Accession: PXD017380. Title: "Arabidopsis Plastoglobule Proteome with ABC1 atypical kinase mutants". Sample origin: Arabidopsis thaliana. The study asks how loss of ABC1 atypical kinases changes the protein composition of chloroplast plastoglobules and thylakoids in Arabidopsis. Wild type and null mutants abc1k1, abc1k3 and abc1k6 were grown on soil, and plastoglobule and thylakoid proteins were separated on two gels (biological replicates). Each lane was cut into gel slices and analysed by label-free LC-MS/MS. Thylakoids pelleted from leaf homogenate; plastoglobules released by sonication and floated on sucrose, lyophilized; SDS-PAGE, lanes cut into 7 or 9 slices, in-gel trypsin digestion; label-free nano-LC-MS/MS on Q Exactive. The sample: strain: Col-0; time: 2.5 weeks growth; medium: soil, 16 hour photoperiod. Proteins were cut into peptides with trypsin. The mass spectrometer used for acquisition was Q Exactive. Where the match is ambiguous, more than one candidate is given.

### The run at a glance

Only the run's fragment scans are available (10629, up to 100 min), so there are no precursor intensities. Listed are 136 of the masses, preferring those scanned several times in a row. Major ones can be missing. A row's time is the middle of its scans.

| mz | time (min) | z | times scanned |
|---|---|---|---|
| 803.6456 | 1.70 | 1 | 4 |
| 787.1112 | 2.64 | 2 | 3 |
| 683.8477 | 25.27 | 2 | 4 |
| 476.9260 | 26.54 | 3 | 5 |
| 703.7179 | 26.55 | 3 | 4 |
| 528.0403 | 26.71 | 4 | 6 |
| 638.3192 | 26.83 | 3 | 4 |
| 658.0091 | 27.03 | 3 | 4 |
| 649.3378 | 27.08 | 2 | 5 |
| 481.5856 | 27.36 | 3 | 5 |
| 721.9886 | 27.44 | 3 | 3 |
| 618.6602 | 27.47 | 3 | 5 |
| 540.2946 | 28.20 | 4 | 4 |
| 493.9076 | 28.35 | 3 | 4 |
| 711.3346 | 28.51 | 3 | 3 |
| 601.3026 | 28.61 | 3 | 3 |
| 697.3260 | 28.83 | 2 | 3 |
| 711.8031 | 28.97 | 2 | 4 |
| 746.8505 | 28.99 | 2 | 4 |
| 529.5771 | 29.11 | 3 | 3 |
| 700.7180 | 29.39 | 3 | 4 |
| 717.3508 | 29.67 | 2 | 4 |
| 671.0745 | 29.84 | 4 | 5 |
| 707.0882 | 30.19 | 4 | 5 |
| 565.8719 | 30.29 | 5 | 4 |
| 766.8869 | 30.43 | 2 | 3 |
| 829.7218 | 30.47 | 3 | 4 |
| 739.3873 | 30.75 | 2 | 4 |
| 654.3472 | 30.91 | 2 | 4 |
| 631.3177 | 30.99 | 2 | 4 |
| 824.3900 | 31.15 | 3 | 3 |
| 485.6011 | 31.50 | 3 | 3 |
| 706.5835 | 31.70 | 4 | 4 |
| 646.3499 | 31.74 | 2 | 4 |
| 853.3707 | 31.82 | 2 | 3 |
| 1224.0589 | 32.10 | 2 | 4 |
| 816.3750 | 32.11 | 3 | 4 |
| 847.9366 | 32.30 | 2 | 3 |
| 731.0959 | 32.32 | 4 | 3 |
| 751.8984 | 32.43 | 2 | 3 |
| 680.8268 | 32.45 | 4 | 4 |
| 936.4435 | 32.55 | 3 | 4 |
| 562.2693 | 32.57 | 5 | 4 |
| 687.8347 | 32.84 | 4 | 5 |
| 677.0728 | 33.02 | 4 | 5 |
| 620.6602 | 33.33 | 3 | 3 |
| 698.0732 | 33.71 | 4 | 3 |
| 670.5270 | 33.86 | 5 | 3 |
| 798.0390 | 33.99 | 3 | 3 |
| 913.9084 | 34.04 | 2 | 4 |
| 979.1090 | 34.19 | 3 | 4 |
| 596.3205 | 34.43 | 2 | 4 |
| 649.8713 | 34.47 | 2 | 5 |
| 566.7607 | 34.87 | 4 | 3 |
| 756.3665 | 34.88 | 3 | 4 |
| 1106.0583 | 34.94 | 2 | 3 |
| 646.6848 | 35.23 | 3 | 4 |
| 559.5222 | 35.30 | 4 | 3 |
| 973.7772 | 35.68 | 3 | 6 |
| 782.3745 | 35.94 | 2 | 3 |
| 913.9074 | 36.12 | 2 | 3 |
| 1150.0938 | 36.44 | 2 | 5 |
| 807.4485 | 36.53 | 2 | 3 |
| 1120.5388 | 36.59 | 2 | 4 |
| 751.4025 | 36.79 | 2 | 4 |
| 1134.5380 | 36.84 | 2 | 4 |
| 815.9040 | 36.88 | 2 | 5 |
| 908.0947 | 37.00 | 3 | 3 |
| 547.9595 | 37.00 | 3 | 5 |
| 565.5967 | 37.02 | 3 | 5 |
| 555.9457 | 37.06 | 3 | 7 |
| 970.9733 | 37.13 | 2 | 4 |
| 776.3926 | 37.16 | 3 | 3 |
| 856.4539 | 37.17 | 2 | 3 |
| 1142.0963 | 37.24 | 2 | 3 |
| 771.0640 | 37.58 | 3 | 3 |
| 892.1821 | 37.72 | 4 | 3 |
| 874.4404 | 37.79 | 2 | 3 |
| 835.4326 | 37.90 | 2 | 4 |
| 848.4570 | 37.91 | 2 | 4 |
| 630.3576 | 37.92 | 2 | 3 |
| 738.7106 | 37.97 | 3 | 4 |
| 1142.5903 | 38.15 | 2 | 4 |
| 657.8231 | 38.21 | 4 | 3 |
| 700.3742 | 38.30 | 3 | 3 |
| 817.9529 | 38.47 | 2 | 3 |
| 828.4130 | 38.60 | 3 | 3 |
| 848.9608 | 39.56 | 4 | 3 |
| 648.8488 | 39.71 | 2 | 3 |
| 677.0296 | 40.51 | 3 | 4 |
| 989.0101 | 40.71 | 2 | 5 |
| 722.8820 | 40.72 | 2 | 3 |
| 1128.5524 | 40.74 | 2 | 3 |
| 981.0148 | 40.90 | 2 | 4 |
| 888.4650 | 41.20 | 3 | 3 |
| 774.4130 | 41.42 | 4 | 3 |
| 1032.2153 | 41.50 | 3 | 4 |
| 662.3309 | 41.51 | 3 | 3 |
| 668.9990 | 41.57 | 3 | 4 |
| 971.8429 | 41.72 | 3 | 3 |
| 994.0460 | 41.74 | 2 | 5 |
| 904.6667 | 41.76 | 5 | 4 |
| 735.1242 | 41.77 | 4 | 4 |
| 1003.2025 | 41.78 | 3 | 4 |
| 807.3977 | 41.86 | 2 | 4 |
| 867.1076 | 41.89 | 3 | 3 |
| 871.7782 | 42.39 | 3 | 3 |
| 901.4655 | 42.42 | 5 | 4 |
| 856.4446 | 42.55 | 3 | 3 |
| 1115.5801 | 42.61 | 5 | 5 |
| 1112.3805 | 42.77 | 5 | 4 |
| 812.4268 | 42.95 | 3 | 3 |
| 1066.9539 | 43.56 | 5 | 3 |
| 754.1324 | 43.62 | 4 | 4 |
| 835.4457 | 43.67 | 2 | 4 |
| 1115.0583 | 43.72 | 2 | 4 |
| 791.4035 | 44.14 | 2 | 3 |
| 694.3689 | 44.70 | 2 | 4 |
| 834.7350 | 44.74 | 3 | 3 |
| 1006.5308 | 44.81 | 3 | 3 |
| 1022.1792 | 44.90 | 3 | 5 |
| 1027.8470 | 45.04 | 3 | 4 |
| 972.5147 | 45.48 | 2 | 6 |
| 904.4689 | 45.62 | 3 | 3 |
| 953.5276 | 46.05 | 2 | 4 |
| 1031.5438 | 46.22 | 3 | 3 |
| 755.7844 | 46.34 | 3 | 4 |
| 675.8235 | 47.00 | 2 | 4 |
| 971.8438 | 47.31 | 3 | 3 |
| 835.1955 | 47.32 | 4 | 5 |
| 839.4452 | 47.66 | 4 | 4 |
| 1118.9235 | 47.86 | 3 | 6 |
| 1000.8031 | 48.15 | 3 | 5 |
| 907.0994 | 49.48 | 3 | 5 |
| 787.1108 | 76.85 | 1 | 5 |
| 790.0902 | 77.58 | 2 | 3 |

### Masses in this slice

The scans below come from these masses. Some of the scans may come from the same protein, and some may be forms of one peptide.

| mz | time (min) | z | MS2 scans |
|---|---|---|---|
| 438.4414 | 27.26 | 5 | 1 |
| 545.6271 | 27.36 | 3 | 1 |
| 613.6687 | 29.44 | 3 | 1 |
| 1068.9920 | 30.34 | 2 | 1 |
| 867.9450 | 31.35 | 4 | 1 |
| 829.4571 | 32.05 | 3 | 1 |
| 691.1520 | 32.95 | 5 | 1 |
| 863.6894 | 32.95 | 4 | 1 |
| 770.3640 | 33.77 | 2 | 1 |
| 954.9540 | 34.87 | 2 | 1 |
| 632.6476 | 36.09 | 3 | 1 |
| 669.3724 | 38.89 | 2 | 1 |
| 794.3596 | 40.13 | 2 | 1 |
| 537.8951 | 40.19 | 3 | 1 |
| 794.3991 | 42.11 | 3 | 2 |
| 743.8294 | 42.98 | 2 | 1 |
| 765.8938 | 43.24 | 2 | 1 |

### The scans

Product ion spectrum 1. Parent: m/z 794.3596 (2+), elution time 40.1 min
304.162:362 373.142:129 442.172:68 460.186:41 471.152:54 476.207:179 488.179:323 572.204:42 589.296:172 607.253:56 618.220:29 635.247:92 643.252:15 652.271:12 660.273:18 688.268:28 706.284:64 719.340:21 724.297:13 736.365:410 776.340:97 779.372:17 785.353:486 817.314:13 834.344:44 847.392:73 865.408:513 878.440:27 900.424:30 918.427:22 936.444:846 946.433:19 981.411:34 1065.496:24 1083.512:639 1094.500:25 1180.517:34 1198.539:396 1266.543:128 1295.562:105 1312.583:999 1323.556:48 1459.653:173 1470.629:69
First choice: QFNDFAEFLGDER
Confidence: secure, 99%
Protein: Peptidyl-prolyl cis-trans isomerase CYP28, chloroplastic (CYP28, O65220)
Peak assignments: 1312.58 -> y(11), 936.44 -> y(8), 1083.51 -> y(9), 865.41 -> y(7), 785.35 -> p-H2O++, 736.37 -> y(6), 1198.54 -> y(10), 304.16 -> y(2), 488.18 -> b(4)-NH3, 476.21 -> y(4), 1459.65 -> y(12), 589.30 -> y(5), 1266.54 -> b(11)-H2O, 1295.56 -> y(11)-NH3, 635.25 -> b(5)-NH3, 847.39 -> y(7)-H2O, 706.28 -> b(6)-NH3, 834.34 -> b(7)-H2O, 981.41 -> b(8)-H2O, 1094.50 -> b(9)-H2O, 1065.50 -> y(9)-H2O, 918.43 -> y(8)-H2O, 719.34 -> y(6)-NH3, 652.27 -> b(5)

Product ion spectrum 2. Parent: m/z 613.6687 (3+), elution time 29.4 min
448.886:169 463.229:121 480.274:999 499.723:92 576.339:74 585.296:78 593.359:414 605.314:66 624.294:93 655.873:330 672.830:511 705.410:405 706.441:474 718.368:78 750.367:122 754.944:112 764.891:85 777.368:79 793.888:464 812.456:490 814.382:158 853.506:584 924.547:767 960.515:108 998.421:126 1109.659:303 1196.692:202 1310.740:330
First choice: NTDVVNSK[+57.0215]AFLLPHAR
Confidence: probable, 90%
Protein: Peptidyl-prolyl cis-trans isomerase CYP28, chloroplastic (CYP28, O65220)
Peak assignments: 480.27 -> y(4), 924.55 -> y(8), 853.51 -> y(7), 812.46 -> y(14)++, 706.44 -> y(6), 593.36 -> y(5), 705.41 -> y(12)++, 655.87 -> y(11)++, 1310.74 -> y(11), 1109.66 -> y(9), 1196.69 -> y(10), 754.94 -> y(13)++

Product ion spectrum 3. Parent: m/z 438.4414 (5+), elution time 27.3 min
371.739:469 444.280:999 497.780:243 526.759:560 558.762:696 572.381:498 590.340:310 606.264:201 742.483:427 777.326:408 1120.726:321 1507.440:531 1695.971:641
First choice: TVTTNHHGELENLGIKPSLK
Confidence: uncertain, 60%
Protein: hypothetical protein (AT9943_LOCUS8909, A0A7G2EFF7), if the peptide is right
Peak assignments: 444.28 -> y(4), 572.38 -> y(5), 371.74 -> y(7)++, 742.48 -> y(7)

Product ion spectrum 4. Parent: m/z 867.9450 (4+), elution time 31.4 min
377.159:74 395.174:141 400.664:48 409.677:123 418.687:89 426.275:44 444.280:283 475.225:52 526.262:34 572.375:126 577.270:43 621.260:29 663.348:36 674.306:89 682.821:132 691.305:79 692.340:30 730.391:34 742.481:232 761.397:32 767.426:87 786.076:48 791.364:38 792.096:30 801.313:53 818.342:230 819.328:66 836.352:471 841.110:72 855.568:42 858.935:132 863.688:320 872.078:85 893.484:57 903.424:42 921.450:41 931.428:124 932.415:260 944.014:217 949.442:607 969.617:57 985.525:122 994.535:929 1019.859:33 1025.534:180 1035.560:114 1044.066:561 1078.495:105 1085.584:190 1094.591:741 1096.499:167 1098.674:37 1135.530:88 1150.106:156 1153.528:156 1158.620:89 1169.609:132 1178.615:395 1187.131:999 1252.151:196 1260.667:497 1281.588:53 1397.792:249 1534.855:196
First choice: QEHPESQIFGQTVTTNHHGELENLGIKPSLK
Confidence: secure, 99%
Protein: hypothetical protein (AT9943_LOCUS8909, A0A7G2EFF7)
Peak assignments: 1187.13 -> y(22)++, 994.54 -> y(18)++, 1094.59 -> y(20)++, 949.44 -> b(8), 1044.07 -> y(19)++, 1260.67 -> y(23)++, 836.35 -> b(7), 1178.62 -> y(22)-NH3++, 863.69 -> p-NH3++++, 444.28 -> y(4), 932.42 -> b(8)-NH3, 1397.79 -> y(13), 742.48 -> y(7), 818.34 -> b(7)-H2O, 944.01 -> y(17)++, 1252.15 -> y(23)-NH3++, 1534.86 -> y(14), 1085.58 -> y(20)-H2O++, 1025.53 -> y(28)+++, 1096.50 -> b(9), 1153.53 -> b(10), 1150.11 -> y(21)-NH3++, 395.17 -> b(3), 682.82 -> b(12)-H2O++, 572.38 -> y(5), 931.43 -> b(8)-H2O, 409.68 -> b(7)-H2O++, 985.53 -> y(18)-H2O++, 1035.56 -> y(19)-NH3++, 1078.50 -> b(9)-H2O, 418.69 -> b(7)++, 1158.62 -> y(21)++, 1135.53 -> b(10)-H2O, 872.08 -> b(23)+++, 377.16 -> b(3)-H2O, 819.33 -> b(7)-NH3, 893.48 -> y(16)++, 969.62 -> y(9), 1281.59 -> b(11), 475.23 -> b(8)++, 426.28 -> y(4)-H2O, 577.27 -> b(10)++, 855.57 -> y(8), 921.45 -> a(8), 1098.67 -> y(10), 663.35 -> y(18)+++, 621.26 -> b(5)

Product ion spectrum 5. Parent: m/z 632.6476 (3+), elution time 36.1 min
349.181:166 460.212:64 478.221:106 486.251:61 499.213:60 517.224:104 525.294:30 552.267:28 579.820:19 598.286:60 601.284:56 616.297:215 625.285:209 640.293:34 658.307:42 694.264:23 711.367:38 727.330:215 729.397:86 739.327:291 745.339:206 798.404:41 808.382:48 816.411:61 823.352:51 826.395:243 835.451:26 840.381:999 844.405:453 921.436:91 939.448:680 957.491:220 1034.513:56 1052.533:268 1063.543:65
First choice: DLKEDGSVLVTNFESDK
Confidence: secure, 99%
Protein: 1-(5-phosphoribosyl)-5-[(5-phosphoribosylamino)methylideneamino] imidazole-4-carboxamide isomerase HISN3, chloroplastic (HISN3, O82782)
Peak assignments: 840.38 -> y(7), 939.45 -> y(8), 844.41 -> b(8), 739.33 -> y(6), 1052.53 -> y(9), 826.40 -> b(8)-H2O, 957.49 -> b(9), 727.33 -> b(7)-H2O, 625.29 -> y(5), 745.34 -> b(7), 478.22 -> y(4), 921.44 -> y(8)-H2O, 460.21 -> y(4)-H2O, 486.25 -> b(4), 816.41 -> a(8), 601.28 -> b(5), 1034.51 -> y(9)-H2O, 823.35 -> y(7)-NH3, 658.31 -> b(6), 640.29 -> b(6)-H2O

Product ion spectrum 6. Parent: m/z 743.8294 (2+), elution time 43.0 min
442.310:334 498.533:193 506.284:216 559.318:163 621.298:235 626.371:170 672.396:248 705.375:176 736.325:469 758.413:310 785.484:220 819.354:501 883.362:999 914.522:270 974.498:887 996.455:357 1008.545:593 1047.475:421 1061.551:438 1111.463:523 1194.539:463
First choice: DLFDIM[+15.9949]DDW[+31.9898]LR
Confidence: probable, 85%
Protein: Photosystem II D2 protein (psbD, P56761)
Peak assignments: 883.36 -> y(6), 1111.46 -> y(8), 736.33 -> y(5), 1194.54 -> y(9)-CH4SO, 1047.48 -> y(8)-CH4SO, 621.30 -> y(4)

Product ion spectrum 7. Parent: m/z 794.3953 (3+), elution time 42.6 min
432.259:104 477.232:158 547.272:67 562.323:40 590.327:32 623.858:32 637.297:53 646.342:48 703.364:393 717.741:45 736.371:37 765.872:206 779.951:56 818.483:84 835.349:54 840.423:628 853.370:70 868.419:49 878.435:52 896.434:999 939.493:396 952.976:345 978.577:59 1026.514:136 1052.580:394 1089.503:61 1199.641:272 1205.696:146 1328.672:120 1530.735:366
First choice: SLEFLGGFSDEFLVHGVDVEGK
Confidence: secure, 99%
Protein: 1-(5-phosphoribosyl)-5-[(5-phosphoribosylamino)methylideneamino] imidazole-4-carboxamide isomerase HISN3, chloroplastic (HISN3, O82782)
Peak assignments: 896.43 -> y(17)++, 840.42 -> y(8), 939.49 -> y(9), 1052.58 -> y(10), 703.36 -> y(7), 1530.74 -> y(14), 952.98 -> y(18)++, 1199.64 -> y(11), 765.87 -> y(14)++, 477.23 -> b(4), 1026.51 -> y(19)++, 1328.67 -> y(12), 547.27 -> y(5), 868.42 -> b(16)++, 646.34 -> y(6), 562.32 -> a(5), 590.33 -> b(5)

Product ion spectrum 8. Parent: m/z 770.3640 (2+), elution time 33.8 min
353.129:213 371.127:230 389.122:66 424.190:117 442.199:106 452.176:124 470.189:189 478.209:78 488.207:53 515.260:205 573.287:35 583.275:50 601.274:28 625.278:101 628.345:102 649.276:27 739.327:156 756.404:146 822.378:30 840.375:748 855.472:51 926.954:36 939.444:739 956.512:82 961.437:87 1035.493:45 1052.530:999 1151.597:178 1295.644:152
Relative to scan 5, the neutral mass is about 356.21 Da lighter. Shared peaks include that scan's y(4), y(5), y(6), y(7), y(8) and y(9). Moved by the same mass: that scan's b(8) to 488.21 (b(5) here), b(9) to 601.27 (b(6) here).
First choice: EDGSVLVTNFESDK
Confidence: secure, 99%
Protein: 1-(5-phosphoribosyl)-5-[(5-phosphoribosylamino)methylideneamino] imidazole-4-carboxamide isomerase HISN3, chloroplastic (HISN3, O82782)
Peak assignments: 1052.53 -> y(9), 840.38 -> y(7), 939.44 -> y(8), 371.13 -> b(4)-H2O, 470.19 -> b(5)-H2O, 1151.60 -> y(10), 739.33 -> y(6), 1295.64 -> y(12), 625.28 -> y(5), 478.21 -> y(4), 488.21 -> b(5), 583.28 -> b(6)-H2O, 1035.49 -> y(9)-NH3, 573.29 -> a(6), 822.38 -> y(7)-H2O, 601.27 -> b(6)

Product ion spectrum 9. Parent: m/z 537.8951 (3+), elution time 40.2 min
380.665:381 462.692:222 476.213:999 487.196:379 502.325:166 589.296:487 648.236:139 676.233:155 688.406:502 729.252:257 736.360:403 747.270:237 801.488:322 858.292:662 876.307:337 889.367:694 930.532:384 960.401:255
First choice: QFNDFAEFLGDER, carrying an aluminium ion in place of three protons (+23.958 Da) at an undetermined site
Confidence: uncertain, 40%
Protein: Peptidyl-prolyl cis-trans isomerase CYP28, chloroplastic (CYP28, O65220), if the peptide is right
Peak assignments: 476.21 -> y(4), 889.37 -> y(7), 858.29 -> b(7)-H2O, 589.30 -> y(5), 736.36 -> y(6), 487.20 -> b(4)-H2O, 876.31 -> b(7), 960.40 -> y(8)

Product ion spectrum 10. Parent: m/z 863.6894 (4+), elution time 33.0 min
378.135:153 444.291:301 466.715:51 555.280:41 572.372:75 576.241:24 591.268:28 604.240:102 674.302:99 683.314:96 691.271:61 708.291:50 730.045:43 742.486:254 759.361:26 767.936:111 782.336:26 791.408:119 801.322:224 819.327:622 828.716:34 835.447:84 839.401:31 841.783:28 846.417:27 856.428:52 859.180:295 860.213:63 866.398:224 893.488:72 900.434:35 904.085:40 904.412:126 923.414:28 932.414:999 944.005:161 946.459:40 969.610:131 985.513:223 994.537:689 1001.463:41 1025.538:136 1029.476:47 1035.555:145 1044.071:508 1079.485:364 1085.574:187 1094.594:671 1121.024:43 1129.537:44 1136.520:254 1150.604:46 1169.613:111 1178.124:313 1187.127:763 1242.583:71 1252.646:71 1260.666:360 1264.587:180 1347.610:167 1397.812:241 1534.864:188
Compared with scan 4, the neutral mass is about 17.02 Da lighter. The peaks in common include scan 4's y(16)++, y(17)++, y(18)++, y(19)++, y(20)++, y(22)++, y(23)++ and y(28)+++. Shifted by that mass, divided by the ion's charge: scan 4's b(5) to 604.24, b(7) to 819.33, b(8) to 932.41, b(8)++ to 466.72, b(9) to 1079.49.
First choice: [-17.0265]-QEHPESQIFGQTVTTNHHGELENLGIKPSLK
Confidence: secure, 99%
Protein: hypothetical protein (AT9943_LOCUS8909, A0A7G2EFF7)
Peak assignments: 932.41 -> b(8), 1187.13 -> y(22)++, 994.54 -> y(18)++, 1094.59 -> y(20)++, 819.33 -> b(7), 1044.07 -> y(19)++, 1079.49 -> b(9), 1260.67 -> y(23)++, 1178.12 -> y(22)-H2O++, 859.18 -> p-H2O++++, 742.49 -> y(7), 1397.81 -> y(13), 801.32 -> b(7)-H2O, 866.40 -> b(23)+++, 1534.86 -> y(14), 1347.61 -> b(12)-H2O, 944.01 -> y(17)++, 1035.56 -> y(19)-NH3++, 1025.54 -> y(28)+++, 969.61 -> y(9), 767.94 -> y(14)++, 604.24 -> b(5), 674.30 -> b(12)-H2O++, 683.31 -> b(12)++, 572.37 -> y(5), 893.49 -> y(16)++, 691.27 -> b(6), 466.72 -> b(8)++, 555.28 -> PESQI internal, 904.09 -> b(24)+++, 576.24 -> a(5)

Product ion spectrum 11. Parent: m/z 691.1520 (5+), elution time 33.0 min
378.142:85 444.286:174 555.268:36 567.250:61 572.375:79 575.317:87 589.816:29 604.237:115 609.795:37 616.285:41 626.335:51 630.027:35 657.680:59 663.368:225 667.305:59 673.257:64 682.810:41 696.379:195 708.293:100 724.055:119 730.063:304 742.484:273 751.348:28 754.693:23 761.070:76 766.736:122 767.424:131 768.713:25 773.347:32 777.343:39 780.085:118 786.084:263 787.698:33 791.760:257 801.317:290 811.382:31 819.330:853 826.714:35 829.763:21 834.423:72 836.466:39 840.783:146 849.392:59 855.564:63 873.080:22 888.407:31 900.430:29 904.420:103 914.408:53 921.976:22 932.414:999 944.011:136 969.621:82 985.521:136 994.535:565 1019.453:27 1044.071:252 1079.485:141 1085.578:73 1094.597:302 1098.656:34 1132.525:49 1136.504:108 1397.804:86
Same neutral mass as scan 10, in a different charge state and at about the same time. The peaks in common include that scan's y(5), y(7), y(9), y(13), y(17)++, y(18)++, y(19)++ and y(20)++.
First choice: [-17.0265]-QEHPESQIFGQTVTTNHHGELENLGIKPSLK
Confidence: secure, 99%
Protein: hypothetical protein (AT9943_LOCUS8909, A0A7G2EFF7)
Peak assignments: 932.41 -> b(8), 819.33 -> b(7), 994.54 -> y(18)++, 730.06 -> y(20)+++, 1094.60 -> y(20)++, 801.32 -> b(7)-H2O, 742.48 -> y(7), 791.76 -> y(22)+++, 1044.07 -> y(19)++, 696.38 -> y(19)+++, 444.29 -> y(4), 840.78 -> y(23)+++, 1079.49 -> b(9), 944.01 -> y(17)++, 985.52 -> y(18)-H2O++, 604.24 -> b(5), 1136.50 -> b(10), 904.42 -> a(8), 1397.80 -> y(13), 378.14 -> b(3), 969.62 -> y(9), 572.38 -> y(5), 673.26 -> b(6)-H2O, 855.56 -> y(8), 914.41 -> b(8)-H2O, 836.47 -> y(15)++, 1098.66 -> y(10), 1019.45 -> b(18)-NH3++

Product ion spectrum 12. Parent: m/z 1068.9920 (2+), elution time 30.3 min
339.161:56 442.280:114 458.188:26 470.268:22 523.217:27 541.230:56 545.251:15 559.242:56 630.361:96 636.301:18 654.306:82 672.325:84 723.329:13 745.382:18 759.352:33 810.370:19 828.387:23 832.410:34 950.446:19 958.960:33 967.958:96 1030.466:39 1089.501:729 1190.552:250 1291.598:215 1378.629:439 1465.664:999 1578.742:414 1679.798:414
First choice: SDPSATLSSTTPC[+57.0215]SDSTPLGR
Confidence: secure, 99%
Protein: Peptidyl-prolyl cis-trans isomerase CYP28, chloroplastic (CYP28, O65220)
Peak assignments: 1465.66 -> y(14), 1089.50 -> y(10), 1378.63 -> y(13), 1679.80 -> y(16), 1578.74 -> y(15), 1190.55 -> y(11), 1291.60 -> y(12), 442.28 -> y(4), 967.96 -> y(19)++, 630.36 -> y(6), 672.33 -> b(7), 654.31 -> b(7)-H2O, 559.24 -> b(6), 541.23 -> b(6)-H2O, 1030.47 -> b(11)-H2O, 832.41 -> y(8), 958.96 -> y(19)-H2O++, 759.35 -> b(8), 458.19 -> b(5), 828.39 -> b(9)-H2O, 745.38 -> y(7), 545.25 -> y(10)++

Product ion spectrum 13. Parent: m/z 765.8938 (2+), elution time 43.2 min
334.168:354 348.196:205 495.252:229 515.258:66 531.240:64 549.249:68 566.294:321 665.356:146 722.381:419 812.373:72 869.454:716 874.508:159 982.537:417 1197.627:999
First choice: FWSQIFGVAFSNK
Confidence: secure, 99%
Protein: Photosystem II D2 protein (psbD, P56761)
Peak assignments: 1197.63 -> y(11), 869.45 -> y(8), 722.38 -> y(7), 982.54 -> y(9), 566.29 -> y(5), 495.25 -> y(4), 665.36 -> y(6), 549.25 -> b(4), 515.26 -> WSQI internal, 531.24 -> b(4)-H2O

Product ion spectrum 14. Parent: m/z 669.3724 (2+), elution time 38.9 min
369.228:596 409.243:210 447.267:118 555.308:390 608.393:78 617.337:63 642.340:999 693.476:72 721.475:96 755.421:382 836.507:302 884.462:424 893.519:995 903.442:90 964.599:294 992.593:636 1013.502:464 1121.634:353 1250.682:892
First choice: no reliable match
Seems to contain ions of: GILRPAIDGVEEISWPPR, charge 3, m/z 669.04; its peaks: 369.23 -> y(3), 555.31 -> y(4), 642.34 -> y(5), 721.48 -> b(7), 755.42 -> y(6), 884.46 -> y(7), 893.52 -> b(9), 992.59 -> b(10), 1013.50 -> y(8), 1121.63 -> b(11), 1250.68 -> b(12)

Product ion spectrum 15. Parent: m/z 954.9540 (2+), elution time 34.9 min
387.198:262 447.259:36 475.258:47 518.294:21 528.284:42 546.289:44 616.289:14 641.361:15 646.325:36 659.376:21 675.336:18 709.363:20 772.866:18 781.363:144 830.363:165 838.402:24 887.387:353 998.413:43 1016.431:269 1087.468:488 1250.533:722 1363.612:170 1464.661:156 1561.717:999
First choice: AYLPTLYAEGPSGSDPDR
Confidence: secure, 99%
Protein: D-glycerate 3-kinase, chloroplastic (GLYK, Q944I4)
Peak assignments: 1561.72 -> y(15), 1250.53 -> y(12), 1087.47 -> y(11), 887.39 -> y(9), 1016.43 -> y(10), 387.20 -> y(3), 1363.61 -> y(13), 830.36 -> y(8), 1464.66 -> y(14), 781.36 -> y(15)++, 475.26 -> YLPT internal, 546.29 -> b(5), 998.41 -> y(10)-H2O, 528.28 -> b(5)-H2O, 659.38 -> b(6), 675.34 -> PTLYAE internal, 641.36 -> b(6)-H2O

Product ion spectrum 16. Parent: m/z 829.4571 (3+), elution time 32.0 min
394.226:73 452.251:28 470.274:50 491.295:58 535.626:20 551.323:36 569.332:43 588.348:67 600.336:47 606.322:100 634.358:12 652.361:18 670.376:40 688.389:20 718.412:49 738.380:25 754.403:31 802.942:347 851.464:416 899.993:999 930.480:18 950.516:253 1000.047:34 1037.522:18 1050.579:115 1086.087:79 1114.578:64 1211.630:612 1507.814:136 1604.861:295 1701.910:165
First choice: TTIATVTPPPPAKPPSPDITITDR
Confidence: secure, 99%
Protein: Peptidyl-prolyl cis-trans isomerase CYP28, chloroplastic (CYP28, O65220)
Peak assignments: 899.99 -> y(17)++, 1211.63 -> y(11), 851.46 -> y(16)++, 802.94 -> y(15)++, 1604.86 -> y(15), 950.52 -> y(18)++, 1701.91 -> y(16), 1507.81 -> y(14), 1050.58 -> y(20)++, 606.32 -> y(11)++, 1086.09 -> y(21)++, 588.35 -> PPPPAK internal, 1114.58 -> y(10), 491.30 -> PPPAK internal, 718.41 -> y(6), 569.33 -> b(6)-H2O, 670.38 -> y(12)++, 1000.05 -> y(19)++, 754.40 -> y(14)++, 688.39 -> b(7), 930.48 -> y(8)

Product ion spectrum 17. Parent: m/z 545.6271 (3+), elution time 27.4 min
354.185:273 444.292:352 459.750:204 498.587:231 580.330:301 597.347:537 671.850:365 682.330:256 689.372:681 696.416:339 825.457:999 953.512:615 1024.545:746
First choice: VASPQQAQEVH[+15.9949]VAVR
Confidence: probable, 90%
Protein: Triosephosphate isomerase, chloroplastic (TIM, Q9SKP6)
Peak assignments: 825.46 -> y(7), 1024.55 -> y(9), 689.37 -> y(12)++, 953.51 -> y(8), 597.35 -> y(5), 444.29 -> y(4), 696.42 -> y(6), 580.33 -> y(5)-NH3

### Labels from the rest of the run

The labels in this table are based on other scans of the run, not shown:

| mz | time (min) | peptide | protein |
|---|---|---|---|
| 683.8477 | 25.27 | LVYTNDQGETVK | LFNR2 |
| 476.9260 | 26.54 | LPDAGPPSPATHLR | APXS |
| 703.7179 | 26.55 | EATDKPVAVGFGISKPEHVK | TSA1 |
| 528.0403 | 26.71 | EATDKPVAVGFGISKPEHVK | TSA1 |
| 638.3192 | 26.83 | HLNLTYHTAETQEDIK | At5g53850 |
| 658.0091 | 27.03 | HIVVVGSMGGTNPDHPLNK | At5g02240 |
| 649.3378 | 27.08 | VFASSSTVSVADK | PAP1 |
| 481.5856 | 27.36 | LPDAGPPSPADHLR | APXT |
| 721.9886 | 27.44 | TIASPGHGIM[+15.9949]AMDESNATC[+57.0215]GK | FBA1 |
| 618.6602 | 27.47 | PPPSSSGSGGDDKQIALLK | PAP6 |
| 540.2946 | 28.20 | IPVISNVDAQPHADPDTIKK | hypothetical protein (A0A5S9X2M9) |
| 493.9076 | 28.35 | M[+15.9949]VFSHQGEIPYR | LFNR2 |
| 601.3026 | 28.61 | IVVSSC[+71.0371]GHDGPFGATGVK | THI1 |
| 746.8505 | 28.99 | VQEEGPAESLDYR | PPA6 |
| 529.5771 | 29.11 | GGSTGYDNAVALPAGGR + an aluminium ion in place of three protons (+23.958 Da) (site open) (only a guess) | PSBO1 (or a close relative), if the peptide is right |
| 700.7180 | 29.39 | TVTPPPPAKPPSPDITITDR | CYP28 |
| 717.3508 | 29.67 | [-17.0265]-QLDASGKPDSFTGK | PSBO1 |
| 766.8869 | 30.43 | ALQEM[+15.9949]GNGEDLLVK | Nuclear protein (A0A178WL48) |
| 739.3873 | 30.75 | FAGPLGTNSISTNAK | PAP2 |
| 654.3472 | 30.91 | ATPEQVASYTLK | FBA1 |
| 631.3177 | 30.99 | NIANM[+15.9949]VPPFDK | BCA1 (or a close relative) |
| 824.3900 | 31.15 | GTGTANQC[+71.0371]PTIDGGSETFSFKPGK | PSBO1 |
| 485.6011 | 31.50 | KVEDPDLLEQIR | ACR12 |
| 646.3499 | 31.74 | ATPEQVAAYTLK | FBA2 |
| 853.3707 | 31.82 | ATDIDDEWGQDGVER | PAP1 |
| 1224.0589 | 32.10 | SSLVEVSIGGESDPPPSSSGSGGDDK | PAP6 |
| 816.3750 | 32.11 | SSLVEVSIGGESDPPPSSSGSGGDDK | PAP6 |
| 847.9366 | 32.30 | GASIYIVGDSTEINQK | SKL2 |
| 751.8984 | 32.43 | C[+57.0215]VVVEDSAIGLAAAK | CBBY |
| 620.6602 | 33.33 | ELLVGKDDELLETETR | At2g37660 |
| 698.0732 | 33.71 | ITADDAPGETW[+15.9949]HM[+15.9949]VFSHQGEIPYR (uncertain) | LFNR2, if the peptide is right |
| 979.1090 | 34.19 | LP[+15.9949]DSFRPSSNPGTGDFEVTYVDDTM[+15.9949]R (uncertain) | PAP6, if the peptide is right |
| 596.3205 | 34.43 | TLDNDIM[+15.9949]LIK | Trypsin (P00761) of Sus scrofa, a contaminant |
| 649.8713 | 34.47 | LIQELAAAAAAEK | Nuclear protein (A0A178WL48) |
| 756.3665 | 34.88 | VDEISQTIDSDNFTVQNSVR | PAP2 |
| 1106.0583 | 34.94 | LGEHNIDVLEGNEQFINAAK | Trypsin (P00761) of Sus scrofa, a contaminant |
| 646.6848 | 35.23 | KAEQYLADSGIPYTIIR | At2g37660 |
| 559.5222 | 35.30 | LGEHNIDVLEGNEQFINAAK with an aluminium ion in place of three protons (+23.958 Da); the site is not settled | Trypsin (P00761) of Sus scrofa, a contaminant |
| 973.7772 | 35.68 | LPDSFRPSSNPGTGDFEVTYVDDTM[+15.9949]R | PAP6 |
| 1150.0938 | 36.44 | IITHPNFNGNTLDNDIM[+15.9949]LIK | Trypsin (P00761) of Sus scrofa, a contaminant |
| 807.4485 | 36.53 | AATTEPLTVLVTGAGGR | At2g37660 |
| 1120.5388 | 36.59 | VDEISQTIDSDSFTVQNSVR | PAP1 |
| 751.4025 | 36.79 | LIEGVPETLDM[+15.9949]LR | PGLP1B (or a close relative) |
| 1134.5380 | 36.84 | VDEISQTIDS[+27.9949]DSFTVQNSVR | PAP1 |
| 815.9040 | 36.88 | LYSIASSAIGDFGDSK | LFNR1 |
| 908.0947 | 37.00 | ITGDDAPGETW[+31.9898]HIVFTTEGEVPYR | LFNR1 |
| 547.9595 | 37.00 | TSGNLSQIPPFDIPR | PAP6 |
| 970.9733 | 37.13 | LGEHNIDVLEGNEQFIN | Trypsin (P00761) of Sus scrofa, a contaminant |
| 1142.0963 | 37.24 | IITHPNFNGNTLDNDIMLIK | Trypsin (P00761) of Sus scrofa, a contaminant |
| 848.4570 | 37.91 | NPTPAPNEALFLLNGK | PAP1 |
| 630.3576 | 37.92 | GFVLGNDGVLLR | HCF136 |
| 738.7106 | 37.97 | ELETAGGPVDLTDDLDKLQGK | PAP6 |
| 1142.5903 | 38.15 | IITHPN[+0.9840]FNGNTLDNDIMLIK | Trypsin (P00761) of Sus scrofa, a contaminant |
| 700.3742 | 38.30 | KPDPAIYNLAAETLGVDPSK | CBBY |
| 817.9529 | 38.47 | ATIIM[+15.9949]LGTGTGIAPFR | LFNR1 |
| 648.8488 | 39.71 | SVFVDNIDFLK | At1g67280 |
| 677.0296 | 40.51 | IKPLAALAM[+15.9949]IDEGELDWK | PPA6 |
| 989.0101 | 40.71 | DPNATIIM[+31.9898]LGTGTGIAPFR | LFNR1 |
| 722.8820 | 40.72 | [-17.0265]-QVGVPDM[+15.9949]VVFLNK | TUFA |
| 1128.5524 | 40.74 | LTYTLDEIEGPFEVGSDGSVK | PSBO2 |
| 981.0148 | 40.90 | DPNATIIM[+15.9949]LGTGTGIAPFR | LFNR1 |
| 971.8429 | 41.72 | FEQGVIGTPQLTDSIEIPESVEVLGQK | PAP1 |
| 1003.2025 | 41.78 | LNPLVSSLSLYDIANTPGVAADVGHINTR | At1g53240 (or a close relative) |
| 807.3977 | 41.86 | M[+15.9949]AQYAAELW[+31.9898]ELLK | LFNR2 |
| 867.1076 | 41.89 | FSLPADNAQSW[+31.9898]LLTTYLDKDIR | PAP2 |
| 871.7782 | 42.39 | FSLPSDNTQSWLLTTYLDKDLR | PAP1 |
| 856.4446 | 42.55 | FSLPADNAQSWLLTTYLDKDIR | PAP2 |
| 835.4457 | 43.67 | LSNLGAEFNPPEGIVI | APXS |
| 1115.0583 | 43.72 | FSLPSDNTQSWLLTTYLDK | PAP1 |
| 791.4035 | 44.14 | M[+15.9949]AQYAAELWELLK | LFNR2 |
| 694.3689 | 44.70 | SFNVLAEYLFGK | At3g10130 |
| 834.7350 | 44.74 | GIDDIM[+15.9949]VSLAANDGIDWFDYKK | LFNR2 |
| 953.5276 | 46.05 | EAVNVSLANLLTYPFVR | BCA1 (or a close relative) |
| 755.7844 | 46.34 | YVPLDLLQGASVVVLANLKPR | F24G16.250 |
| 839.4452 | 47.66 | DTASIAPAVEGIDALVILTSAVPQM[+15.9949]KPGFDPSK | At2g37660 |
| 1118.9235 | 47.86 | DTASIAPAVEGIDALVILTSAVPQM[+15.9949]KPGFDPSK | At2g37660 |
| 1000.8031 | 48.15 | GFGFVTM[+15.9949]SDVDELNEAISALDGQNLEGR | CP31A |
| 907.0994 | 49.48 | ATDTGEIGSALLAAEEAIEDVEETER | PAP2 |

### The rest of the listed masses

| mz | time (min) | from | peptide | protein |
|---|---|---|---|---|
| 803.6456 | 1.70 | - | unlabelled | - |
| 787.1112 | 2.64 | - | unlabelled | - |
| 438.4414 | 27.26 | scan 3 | TVTTNHHGELENLGIKPSLK (uncertain) | hypothetical protein (A0A7G2EFF7), if the peptide is right |
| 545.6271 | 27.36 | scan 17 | VASPQQAQEVH[+15.9949]VAVR | TIM |
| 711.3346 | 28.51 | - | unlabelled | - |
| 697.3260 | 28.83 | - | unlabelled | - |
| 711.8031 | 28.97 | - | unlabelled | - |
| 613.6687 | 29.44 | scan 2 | NTDVVNSK[+57.0215]AFLLPHAR | CYP28 |
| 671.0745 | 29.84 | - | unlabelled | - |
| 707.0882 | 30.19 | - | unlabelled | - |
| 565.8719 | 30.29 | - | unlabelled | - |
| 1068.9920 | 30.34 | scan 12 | SDPSATLSSTTPC[+57.0215]SDSTPLGR | CYP28 |
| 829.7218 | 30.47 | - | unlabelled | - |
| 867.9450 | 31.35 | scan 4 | QEHPESQIFGQTVTTNHHGELENLGIKPSLK | hypothetical protein (A0A7G2EFF7) |
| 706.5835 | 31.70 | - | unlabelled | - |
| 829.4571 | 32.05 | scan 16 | TTIATVTPPPPAKPPSPDITITDR | CYP28 |
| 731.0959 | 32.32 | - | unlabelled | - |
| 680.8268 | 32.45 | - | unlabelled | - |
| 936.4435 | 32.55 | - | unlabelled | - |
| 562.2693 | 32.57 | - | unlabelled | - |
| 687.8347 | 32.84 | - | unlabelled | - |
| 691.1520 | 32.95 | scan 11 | [-17.0265]-QEHPESQIFGQTVTTNHHGELENLGIKPSLK | hypothetical protein (A0A7G2EFF7) |
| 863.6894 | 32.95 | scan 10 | [-17.0265]-QEHPESQIFGQTVTTNHHGELENLGIKPSLK | hypothetical protein (A0A7G2EFF7) |
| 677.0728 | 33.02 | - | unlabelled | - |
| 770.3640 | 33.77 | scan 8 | EDGSVLVTNFESDK | HISN3 |
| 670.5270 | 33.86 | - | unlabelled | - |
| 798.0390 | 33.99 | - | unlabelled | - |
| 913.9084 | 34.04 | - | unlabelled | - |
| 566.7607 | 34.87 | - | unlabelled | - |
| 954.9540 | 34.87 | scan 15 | AYLPTLYAEGPSGSDPDR | GLYK |
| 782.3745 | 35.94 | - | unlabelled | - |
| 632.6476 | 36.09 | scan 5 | DLKEDGSVLVTNFESDK | HISN3 |
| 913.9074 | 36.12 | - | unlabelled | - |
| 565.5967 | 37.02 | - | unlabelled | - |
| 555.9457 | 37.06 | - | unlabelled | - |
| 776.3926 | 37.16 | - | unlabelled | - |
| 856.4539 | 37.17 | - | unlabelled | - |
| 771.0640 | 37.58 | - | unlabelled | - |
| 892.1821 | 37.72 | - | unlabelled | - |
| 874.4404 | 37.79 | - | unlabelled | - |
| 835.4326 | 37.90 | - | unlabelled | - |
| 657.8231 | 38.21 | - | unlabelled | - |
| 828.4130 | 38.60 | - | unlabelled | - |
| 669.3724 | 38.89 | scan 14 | unlabelled | - |
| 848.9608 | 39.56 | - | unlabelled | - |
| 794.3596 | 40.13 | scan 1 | QFNDFAEFLGDER | CYP28 |
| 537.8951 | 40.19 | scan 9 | QFNDFAEFLGDER and an aluminium ion in place of three protons (+23.958 Da), position not fixed by the fragments (only a guess) | CYP28, if the peptide is right |
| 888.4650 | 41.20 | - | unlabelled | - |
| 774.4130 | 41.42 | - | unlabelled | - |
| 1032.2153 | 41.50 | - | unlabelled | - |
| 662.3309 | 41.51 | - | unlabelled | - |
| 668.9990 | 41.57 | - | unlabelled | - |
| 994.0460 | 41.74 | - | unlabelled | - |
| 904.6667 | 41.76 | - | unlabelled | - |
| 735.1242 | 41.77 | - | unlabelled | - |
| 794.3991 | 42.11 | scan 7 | SLEFLGGFSDEFLVHGVDVEGK | HISN3 |
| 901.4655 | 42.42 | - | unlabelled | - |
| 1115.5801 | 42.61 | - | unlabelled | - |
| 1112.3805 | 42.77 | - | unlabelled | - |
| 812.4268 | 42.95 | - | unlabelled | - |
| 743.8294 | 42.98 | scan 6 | DLFDIM[+15.9949]DDW[+31.9898]LR | psbD |
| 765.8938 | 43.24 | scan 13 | FWSQIFGVAFSNK | psbD |
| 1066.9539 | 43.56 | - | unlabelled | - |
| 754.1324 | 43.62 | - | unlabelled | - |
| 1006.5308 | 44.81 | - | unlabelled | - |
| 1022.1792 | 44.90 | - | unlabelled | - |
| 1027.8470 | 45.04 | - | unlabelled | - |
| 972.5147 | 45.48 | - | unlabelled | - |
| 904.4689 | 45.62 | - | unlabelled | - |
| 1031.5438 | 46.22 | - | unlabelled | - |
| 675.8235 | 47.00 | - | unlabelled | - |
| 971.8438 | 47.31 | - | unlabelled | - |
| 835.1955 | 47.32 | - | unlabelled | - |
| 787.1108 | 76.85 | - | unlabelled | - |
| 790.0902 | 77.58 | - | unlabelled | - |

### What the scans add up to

- Scans 1, 2, 12 and 16: 4 peptides of Peptidyl-prolyl cis-trans isomerase CYP28, chloroplastic (CYP28, O65220). These scans cover residues 21-44, 58-78, 145-160 and 234-246 of its 281 residues. Scan 9 may belong here too.
- Scans 5, 7 and 8: 3 peptides of 1-(5-phosphoribosyl)-5-[(5-phosphoribosylamino)methylideneamino] imidazole-4-carboxamide isomerase HISN3, chloroplastic (HISN3, O82782). These scans cover residues 67-83 and 209-230 of its 304 residues.
- Scans 6 and 13: 2 peptides of Photosystem II D2 protein (psbD, P56761). These scans cover residues 14-24 and 253-265 of its 353 residues.